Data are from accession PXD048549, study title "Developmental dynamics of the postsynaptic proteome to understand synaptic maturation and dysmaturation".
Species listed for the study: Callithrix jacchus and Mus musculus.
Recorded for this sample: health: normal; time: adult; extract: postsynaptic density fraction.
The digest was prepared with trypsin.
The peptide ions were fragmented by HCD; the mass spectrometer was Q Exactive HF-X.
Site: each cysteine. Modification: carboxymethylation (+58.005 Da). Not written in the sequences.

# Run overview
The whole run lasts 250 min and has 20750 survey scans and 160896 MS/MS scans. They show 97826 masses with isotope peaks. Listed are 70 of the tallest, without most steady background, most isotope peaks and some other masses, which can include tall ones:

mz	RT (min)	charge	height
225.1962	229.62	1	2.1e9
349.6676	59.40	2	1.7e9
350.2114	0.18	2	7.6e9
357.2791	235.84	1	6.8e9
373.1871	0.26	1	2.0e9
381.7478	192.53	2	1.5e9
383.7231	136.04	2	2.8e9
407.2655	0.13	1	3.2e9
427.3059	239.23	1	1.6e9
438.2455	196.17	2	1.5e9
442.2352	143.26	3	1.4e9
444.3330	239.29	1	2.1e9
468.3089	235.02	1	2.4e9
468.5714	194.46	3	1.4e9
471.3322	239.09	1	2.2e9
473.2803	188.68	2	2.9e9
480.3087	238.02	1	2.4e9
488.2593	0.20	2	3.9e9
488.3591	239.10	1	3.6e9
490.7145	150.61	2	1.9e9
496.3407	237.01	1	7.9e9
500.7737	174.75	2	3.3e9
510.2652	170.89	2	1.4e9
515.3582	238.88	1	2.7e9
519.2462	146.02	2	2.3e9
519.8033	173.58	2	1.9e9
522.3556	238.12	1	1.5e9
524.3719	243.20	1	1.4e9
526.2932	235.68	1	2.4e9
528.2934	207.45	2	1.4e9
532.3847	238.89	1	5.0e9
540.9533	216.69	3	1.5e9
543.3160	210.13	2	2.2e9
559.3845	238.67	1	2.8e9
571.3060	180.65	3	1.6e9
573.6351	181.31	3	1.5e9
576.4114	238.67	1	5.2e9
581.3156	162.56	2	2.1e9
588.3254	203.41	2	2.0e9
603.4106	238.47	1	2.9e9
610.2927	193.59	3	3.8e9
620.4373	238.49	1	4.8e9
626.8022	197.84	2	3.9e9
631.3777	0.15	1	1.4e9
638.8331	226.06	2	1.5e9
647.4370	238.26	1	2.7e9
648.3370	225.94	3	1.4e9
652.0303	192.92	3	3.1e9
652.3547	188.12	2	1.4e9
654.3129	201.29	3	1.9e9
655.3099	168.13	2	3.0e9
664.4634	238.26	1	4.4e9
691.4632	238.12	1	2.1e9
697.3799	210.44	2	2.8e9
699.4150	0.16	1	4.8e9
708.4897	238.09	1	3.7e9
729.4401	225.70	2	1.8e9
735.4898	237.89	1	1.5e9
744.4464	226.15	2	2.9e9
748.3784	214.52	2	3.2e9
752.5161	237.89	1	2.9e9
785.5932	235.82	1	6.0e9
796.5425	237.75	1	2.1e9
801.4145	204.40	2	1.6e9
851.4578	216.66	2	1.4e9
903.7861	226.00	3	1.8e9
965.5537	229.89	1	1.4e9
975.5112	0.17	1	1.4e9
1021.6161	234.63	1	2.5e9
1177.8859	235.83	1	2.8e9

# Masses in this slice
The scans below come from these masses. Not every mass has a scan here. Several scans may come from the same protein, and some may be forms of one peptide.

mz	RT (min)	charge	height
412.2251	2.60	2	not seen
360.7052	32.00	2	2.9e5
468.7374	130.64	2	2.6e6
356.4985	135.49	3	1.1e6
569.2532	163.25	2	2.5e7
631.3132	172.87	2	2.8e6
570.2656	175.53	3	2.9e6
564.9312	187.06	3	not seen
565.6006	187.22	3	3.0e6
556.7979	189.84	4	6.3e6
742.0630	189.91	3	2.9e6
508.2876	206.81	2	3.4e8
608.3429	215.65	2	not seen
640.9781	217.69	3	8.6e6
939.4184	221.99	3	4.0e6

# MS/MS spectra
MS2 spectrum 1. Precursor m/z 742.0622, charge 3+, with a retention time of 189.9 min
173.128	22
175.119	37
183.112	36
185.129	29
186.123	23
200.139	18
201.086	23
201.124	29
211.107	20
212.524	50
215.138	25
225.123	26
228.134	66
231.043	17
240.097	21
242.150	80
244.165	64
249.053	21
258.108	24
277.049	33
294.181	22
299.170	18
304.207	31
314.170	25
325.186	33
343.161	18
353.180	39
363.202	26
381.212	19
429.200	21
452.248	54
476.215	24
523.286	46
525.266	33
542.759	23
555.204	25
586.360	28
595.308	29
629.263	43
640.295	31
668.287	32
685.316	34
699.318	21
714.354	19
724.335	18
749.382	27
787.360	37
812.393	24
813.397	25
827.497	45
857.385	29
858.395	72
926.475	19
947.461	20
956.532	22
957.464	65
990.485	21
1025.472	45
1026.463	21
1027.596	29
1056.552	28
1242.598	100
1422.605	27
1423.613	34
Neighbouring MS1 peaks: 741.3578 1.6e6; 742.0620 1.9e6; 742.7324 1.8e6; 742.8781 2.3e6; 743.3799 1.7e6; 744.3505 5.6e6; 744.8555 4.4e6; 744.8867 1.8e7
Fragment ions:
200.139 a2
211.107 b2-NH3
228.134 b2
244.165 y2
325.186 b3
542.759 b9²⁺
586.360 y5
827.497 y8
956.532 y9
Top candidate: INPLHQHEDIAEGAITIQPK, 0.90
Probably co-isolated: LQGEVVAFDYQSK [z=2] - b2 242.150, b3 299.170, y4 525.266, y5 640.295, y6 787.360, y7 858.395, y8 957.464, y11 1242.598

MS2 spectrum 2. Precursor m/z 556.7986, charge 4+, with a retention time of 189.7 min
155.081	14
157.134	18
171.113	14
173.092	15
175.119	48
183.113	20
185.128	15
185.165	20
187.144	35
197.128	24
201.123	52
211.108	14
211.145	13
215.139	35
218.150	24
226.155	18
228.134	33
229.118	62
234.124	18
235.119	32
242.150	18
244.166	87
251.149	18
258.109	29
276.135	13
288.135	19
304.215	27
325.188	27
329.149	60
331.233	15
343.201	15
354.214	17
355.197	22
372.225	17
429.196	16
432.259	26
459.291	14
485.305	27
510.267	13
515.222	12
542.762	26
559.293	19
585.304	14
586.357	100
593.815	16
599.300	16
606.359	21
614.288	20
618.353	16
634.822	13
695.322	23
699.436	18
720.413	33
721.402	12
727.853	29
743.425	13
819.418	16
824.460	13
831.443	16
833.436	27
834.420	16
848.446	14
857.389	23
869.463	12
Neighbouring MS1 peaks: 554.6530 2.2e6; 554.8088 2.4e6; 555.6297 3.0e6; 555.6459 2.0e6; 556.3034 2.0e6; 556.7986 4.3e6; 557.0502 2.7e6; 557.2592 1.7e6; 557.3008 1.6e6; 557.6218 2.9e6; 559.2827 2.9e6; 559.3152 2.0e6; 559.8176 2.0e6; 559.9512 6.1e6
Same neutral mass as scan 1, at another charge and at about the same time. Shared peaks include scan 1's b2, b3, b9²⁺, y2 and y5.
Fragment ions:
211.108 b2-NH3
226.155 y2-H2O
228.134 b2
242.150 internal GAI
244.166 y2
258.109 internal AEG
325.188 b3
354.214 y3-H2O
355.197 y3-NH3
372.225 y3
429.196 internal EDIA
485.305 y4
542.762 b9²⁺
586.357 y5
599.300 b10²⁺
634.822 b11²⁺
699.436 y6
727.853 b13²⁺
Top candidate: INPLHQHEDIAEGAITIQPK, 0.99

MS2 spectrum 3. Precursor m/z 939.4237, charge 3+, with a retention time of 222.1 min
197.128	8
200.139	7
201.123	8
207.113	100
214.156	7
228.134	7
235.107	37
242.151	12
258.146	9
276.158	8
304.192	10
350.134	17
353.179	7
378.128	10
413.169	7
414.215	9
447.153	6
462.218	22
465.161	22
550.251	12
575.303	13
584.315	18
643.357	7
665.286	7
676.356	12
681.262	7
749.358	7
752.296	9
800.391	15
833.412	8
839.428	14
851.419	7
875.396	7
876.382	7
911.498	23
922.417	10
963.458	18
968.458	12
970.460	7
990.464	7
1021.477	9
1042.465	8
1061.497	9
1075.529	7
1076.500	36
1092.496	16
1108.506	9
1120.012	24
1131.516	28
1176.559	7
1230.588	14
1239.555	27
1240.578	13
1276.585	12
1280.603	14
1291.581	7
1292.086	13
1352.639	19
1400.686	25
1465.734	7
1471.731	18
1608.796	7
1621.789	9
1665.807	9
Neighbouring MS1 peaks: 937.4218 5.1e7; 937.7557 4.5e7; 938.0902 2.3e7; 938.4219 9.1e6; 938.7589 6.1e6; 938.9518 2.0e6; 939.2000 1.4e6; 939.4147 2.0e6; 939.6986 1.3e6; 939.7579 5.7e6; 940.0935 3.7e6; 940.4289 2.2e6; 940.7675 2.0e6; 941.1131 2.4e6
Fragment ions:
201.123 internal LS
207.113 a2
235.107 b2
242.151 internal AGL
258.146 y2-H2O
276.158 y2
350.134 b3
378.128 internal FDD
447.153 b4-H2O
462.218 y4
465.161 b4
575.303 y5
665.286 b6
676.356 y6
681.262 internal PDCLGH
833.412 y15²⁺
968.458 y8
970.460 y17²⁺
1076.500 y19²⁺
1120.012 y20²⁺
1131.516 y9
1176.559 y21²⁺
1230.588 y10
1291.581 y23²⁺
1292.086 y23²⁺+i
1400.686 y12
1471.731 y13
1608.796 y14
1665.807 y15
Top candidate: SFDDLSPDCLGHAGLVYEYTLGEEK, 0.99

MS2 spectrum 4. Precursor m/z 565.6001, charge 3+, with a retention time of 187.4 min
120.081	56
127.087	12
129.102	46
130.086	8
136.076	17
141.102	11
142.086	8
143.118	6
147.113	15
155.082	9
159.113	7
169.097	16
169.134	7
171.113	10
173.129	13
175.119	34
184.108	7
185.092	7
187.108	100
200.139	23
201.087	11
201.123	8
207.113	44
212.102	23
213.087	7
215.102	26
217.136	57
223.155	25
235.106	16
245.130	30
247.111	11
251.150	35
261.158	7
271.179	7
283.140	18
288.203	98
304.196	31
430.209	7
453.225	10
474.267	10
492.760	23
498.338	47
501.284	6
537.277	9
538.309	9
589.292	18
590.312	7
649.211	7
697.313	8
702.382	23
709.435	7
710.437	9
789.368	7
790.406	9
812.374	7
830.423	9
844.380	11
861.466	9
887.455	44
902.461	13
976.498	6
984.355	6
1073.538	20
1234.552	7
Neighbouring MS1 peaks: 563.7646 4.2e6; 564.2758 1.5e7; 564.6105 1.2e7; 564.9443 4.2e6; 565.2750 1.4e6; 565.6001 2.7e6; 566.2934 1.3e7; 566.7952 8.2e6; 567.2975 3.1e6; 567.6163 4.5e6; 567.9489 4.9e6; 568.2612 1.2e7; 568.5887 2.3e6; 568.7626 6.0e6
Fragment ions:
129.102 y1-H2O
130.086 y1-NH3
147.113 y1
187.108 a2
215.102 b2
537.277 y10²⁺
590.312 y5
789.368 y14²⁺
861.466 y8
976.498 y9
1073.538 y10
1234.552 y11
Top candidate: DVMICPDASLEDAKK at M+2, 0.95

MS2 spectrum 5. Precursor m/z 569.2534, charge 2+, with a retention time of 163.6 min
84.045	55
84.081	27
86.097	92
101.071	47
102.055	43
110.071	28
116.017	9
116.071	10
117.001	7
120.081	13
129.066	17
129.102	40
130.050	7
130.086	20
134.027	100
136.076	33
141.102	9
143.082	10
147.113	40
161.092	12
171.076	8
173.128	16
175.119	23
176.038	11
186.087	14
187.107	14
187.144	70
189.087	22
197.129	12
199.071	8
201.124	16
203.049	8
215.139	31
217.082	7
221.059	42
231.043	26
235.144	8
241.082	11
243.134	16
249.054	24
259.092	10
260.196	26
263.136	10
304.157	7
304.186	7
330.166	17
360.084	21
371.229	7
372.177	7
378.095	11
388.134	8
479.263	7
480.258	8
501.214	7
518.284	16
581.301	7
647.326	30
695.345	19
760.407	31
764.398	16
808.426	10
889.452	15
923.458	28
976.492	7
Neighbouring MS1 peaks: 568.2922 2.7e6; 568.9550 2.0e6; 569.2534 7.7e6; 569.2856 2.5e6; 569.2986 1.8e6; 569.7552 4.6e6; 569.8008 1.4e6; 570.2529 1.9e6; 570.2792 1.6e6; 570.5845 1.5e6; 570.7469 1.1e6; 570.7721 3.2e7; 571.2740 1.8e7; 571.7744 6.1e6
Fragment ions:
84.045 imm(E-H2O)
84.081 imm(K-NH3)
86.097 imm(L/I)
102.055 imm(E)
129.102 y1-H2O
130.086 y1-NH3
134.027 a1
147.113 y1
221.059 a2
231.043 b2-H2O
249.054 b2
260.196 y2
330.166 internal SEL
360.084 b3-H2O
371.229 y3-H2O
372.177 internal ELE
378.095 b3
388.134 internal EEE
518.284 y4
647.326 y5
760.407 y6
889.452 y7
976.492 y8
Top candidate: CSELEEELK, 0.99

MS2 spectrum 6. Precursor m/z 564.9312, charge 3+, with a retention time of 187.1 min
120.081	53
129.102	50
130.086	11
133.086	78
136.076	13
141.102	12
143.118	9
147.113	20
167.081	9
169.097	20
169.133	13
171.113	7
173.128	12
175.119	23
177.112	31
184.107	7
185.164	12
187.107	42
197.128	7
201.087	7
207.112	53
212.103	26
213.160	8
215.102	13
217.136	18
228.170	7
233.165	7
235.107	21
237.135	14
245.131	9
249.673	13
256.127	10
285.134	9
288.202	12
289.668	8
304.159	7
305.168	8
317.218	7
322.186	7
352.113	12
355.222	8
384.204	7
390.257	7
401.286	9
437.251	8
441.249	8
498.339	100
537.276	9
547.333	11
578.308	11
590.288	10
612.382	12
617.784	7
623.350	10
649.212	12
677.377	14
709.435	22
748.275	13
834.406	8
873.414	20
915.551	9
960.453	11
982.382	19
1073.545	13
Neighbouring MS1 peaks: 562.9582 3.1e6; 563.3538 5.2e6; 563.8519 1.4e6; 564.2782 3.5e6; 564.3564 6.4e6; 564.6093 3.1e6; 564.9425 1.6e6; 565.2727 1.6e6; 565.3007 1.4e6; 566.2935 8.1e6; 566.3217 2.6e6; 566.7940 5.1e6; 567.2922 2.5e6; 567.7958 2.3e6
Fragment ions:
129.102 y1-H2O
130.086 y1-NH3
147.113 y1
187.107 a2
215.102 b2
537.276 y10²⁺
617.784 y11²⁺
1073.545 y10
Top candidate: DVMICPDASLEDAKK, 0.90

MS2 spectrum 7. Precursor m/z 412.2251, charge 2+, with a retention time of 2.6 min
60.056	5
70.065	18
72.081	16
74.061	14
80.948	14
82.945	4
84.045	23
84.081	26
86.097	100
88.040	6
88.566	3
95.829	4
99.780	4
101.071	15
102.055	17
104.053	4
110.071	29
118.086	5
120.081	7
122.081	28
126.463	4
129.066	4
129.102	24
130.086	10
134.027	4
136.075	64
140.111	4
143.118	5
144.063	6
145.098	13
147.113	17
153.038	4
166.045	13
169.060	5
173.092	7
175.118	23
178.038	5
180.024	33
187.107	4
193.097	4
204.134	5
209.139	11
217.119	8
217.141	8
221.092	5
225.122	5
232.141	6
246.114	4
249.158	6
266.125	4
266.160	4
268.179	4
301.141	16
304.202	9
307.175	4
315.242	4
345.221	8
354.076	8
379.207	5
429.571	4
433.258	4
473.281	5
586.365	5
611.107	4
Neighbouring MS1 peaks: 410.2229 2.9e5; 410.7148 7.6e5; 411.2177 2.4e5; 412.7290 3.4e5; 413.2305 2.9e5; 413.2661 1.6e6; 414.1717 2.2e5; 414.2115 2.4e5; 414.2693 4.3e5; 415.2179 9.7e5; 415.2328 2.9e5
Fragment ions: no ion series assigned
Top candidate: no confident match

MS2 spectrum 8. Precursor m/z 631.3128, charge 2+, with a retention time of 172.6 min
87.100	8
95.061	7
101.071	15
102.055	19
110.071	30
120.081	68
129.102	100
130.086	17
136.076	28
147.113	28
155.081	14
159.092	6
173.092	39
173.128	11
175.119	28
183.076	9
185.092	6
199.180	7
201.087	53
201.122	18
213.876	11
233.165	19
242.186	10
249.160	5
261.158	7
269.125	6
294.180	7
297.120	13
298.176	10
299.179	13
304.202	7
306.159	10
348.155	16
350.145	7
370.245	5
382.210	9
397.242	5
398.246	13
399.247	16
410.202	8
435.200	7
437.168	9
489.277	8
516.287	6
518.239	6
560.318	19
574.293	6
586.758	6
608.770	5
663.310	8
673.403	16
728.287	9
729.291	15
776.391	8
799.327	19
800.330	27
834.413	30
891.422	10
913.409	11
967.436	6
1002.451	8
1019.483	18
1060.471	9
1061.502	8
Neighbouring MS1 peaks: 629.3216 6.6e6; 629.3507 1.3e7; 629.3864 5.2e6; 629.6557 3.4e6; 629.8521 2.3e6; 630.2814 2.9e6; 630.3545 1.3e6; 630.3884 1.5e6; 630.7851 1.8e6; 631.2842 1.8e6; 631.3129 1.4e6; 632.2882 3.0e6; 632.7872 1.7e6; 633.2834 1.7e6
Fragment ions:
101.071 imm(Q)
102.055 a1
173.092 a2
175.119 y1
183.076 b2-H2O
201.087 b2
297.120 b4-H2O
410.202 b5-H2O
489.277 y4
560.318 y5
673.403 y6
834.413 y7
Top candidate: EAGGLCIAQSVR, 0.99

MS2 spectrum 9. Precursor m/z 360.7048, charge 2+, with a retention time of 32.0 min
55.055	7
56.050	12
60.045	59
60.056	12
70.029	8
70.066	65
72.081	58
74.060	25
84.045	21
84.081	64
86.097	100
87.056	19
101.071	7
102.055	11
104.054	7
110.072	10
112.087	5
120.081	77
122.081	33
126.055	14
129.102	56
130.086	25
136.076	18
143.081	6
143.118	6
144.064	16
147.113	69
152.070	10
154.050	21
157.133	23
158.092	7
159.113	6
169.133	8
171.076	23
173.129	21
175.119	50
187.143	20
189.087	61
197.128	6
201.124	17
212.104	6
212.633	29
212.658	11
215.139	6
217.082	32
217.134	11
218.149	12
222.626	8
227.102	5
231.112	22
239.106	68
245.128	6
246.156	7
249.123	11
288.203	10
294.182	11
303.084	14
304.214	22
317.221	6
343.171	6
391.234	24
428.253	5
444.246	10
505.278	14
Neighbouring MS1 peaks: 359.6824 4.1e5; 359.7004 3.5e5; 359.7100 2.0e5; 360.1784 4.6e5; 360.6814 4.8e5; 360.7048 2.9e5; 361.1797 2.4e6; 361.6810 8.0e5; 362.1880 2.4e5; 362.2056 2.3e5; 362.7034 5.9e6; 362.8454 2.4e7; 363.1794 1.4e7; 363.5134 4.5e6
Fragment ions: no ion series assigned
Top candidate: unknown

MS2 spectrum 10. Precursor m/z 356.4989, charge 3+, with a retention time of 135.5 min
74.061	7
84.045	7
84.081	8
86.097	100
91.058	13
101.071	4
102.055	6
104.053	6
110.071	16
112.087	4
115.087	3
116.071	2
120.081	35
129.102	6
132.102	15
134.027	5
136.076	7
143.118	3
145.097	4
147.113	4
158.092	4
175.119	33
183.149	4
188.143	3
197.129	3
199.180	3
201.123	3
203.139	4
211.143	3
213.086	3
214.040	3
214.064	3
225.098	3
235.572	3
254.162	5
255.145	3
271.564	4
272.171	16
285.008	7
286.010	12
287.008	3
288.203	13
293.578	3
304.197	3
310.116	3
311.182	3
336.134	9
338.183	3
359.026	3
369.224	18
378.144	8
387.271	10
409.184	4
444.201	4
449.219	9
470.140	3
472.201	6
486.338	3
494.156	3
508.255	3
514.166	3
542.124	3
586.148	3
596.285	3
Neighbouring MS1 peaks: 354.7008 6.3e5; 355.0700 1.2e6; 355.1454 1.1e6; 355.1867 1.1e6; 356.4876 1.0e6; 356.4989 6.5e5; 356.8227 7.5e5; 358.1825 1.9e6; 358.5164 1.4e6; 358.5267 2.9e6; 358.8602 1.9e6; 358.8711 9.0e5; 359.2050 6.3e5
Fragment ions:
86.097 imm(L/I)
112.087 imm(R-NH3)
120.081 imm(F)
158.092 y1-NH3
175.119 y1
254.162 b2
311.182 b3
336.134 y2
444.201 a4
449.219 y3
472.201 b4
596.285 y4
Top candidate: RPGCFLCR, 0.90

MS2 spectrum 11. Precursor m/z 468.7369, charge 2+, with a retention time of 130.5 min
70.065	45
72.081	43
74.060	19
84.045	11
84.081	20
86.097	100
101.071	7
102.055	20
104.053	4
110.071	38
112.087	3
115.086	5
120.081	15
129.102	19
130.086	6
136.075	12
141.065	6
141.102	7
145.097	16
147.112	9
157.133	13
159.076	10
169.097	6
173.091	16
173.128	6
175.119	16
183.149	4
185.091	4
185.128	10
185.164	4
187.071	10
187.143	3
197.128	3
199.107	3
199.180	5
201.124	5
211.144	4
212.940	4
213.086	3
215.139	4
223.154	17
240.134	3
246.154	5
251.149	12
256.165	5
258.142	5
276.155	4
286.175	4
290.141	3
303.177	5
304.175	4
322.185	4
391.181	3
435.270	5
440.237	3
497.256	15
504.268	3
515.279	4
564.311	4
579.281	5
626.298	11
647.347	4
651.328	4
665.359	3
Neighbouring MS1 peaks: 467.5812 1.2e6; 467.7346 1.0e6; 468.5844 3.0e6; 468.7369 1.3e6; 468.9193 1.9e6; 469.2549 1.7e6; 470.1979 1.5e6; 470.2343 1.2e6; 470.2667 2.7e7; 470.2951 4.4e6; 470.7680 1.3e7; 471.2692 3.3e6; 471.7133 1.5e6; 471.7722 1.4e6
Fragment ions:
72.081 imm(V)
84.045 imm(E-H2O)
84.081 imm(K-NH3)
86.097 imm(L/I)
102.055 imm(E)
120.081 imm(F)
129.102 y1-H2O
130.086 y1-NH3
147.112 y1
159.076 a2
187.071 b2
258.142 a3
276.155 y2
391.181 y3
504.268 y4
651.328 y5
Top candidate: GEVFLDEK, 0.99

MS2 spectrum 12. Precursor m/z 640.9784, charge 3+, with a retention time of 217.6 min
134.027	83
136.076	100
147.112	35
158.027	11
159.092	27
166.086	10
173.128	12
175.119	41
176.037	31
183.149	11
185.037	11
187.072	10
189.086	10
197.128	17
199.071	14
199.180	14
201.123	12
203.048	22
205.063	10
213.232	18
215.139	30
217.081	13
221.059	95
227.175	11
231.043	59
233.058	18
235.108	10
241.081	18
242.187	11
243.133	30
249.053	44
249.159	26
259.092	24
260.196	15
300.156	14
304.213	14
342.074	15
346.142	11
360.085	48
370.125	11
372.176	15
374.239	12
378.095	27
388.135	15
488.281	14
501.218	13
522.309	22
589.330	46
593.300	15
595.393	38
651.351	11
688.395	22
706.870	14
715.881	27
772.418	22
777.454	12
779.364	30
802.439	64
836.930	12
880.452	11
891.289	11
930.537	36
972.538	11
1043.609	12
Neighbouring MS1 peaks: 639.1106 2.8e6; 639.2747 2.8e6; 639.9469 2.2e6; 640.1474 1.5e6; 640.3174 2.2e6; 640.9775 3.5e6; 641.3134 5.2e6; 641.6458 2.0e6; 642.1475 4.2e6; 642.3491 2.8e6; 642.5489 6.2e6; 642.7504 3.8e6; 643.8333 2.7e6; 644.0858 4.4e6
Compared with scan 5, the neutral mass is about 783.42 Da heavier. Shared peaks include that scan's b2, b3, y1 and y2.
Fragment ions:
134.027 a1
147.112 y1
173.128 internal VT-CO
189.086 internal SE-CO
199.071 internal SE-H2O
201.123 internal VT
215.139 internal EL-CO
217.081 internal SE
221.059 a2
231.043 b2-H2O
241.081 internal EE-H2O
242.187 y2-H2O
243.133 internal EL
249.053 b2
259.092 internal EE
260.196 y2
360.085 b3-H2O
370.125 internal EEE-H2O
372.176 internal ELE
374.239 y3
378.095 b3
388.135 internal EEE
488.281 y4
501.218 internal ELEE
522.309 y9²⁺
589.330 y5
651.351 y11²⁺
688.395 y6
706.870 y12-H2O²⁺
715.881 y12²⁺
772.418 y13²⁺
802.439 y7
836.930 y14²⁺
880.452 y15²⁺
930.537 y8
1043.609 y9
Top candidate: CSELEEELKNVTNNLK, 0.99

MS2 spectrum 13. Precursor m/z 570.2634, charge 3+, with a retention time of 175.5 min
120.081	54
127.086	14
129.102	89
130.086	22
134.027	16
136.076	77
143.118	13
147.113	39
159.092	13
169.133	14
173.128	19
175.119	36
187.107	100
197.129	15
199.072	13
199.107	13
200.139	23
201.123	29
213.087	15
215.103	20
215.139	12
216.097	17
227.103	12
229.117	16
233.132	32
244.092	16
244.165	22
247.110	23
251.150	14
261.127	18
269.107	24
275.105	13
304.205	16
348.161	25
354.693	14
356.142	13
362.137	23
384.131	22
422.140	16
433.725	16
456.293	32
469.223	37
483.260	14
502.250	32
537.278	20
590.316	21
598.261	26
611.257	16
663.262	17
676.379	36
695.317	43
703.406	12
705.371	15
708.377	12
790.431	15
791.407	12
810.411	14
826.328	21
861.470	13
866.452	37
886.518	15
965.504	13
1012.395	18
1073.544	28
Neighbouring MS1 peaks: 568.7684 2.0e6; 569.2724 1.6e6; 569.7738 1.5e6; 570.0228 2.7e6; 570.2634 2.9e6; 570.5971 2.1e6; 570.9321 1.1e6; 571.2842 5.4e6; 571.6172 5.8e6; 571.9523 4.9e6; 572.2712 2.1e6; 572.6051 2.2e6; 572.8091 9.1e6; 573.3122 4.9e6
Compared with scan 6, the neutral mass is about 16.00 Da heavier. The peaks in common include scan 6's b2, y1, y10 and y10²⁺.
Fragment ions:
129.102 y1-H2O
130.086 y1-NH3
147.113 y1
187.107 a2
215.103 b2
362.137 b3
422.140 internal M[Oxidation]IC
537.278 y10²⁺
590.316 y5
703.406 y6
790.431 y7
861.470 y8
1073.544 y10
Top candidate: DVM[Oxidation]ICPDASLEDAKK, 0.99
Probably co-isolated: MHDLNTDQENLVGTHDAPIR [z=4] - y1 175.119, b2 269.107, b3 384.131, y4 456.293, b5 611.257, y6 708.377, y8 866.452

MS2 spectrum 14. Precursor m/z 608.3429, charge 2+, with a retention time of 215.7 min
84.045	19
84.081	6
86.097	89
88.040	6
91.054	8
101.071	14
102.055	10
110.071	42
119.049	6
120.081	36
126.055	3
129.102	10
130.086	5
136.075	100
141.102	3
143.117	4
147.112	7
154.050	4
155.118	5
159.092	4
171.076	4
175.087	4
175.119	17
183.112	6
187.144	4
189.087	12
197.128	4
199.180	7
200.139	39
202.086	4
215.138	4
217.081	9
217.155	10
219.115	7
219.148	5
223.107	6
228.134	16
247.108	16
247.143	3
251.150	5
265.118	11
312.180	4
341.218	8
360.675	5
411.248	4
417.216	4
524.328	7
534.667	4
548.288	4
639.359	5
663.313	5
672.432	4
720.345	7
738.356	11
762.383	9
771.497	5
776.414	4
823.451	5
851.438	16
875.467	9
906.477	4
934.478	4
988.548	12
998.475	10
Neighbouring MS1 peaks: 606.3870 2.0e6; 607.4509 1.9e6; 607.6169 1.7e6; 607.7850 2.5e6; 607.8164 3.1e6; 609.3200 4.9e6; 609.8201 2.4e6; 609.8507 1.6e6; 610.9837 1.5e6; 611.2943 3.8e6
Fragment ions:
84.045 imm(E-H2O)
86.097 imm(L/I)
88.040 imm(D)
102.055 imm(E)
175.119 y1
200.139 a2
228.134 b2
341.218 b3
548.288 y4
663.313 y5
762.383 y6
875.467 y7
988.548 y8
Top candidate: NILLVDEIMR, 0.85

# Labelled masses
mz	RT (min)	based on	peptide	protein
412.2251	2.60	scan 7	not assigned	-
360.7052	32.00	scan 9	not assigned	-
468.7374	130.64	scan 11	GEVFLDEK	FAM213A
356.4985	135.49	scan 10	RPGCFLCR	FAM213A
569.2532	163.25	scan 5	CSELEEELK	TPM3
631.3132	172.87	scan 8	EAGGLCIAQSVR	Grm7
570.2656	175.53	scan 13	DVM[Oxidation]ICPDASLEDAKK	PARK7
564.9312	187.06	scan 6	DVMICPDASLEDAKK	PARK7
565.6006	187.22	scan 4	DVMICPDASLEDAKK at M+2	PARK7
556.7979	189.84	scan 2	INPLHQHEDIAEGAITIQPK	Grm7
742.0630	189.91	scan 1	INPLHQHEDIAEGAITIQPK	Grm7
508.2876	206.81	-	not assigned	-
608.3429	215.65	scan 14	NILLVDEIMR	CCT6A (or a close relative)
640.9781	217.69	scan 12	CSELEEELKNVTNNLK	TPM3
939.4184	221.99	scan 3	SFDDLSPDCLGHAGLVYEYTLGEEK	CCT6A

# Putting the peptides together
- Scans 1, 2 and 8: 2 peptides of Metabotropic glutamate receptor 7 (Grm7, Q68ED2, Mus musculus). These scans cover residues 244-255 and 320-339 of its 915 residues.
- Scans 3 and 14: 2 peptides of Chaperonin containing TCP1 subunit 6A (CCT6A, F7IN44). These scans cover residues 335-359 and 514-523 of its 531 residues. 1 of the peptides could also come from a close relative.
- Scans 5 and 12: 2 peptides of Tropomyosin 3 (TPM3, U3EBA3). These scans cover residues 154-169 of its 247 residues.
- Scans 10 and 11: 2 peptides of Peroxiredoxin-like 2A (FAM213A, U3FMC1). These scans cover residues 82-89 and 130-137 of its 229 residues.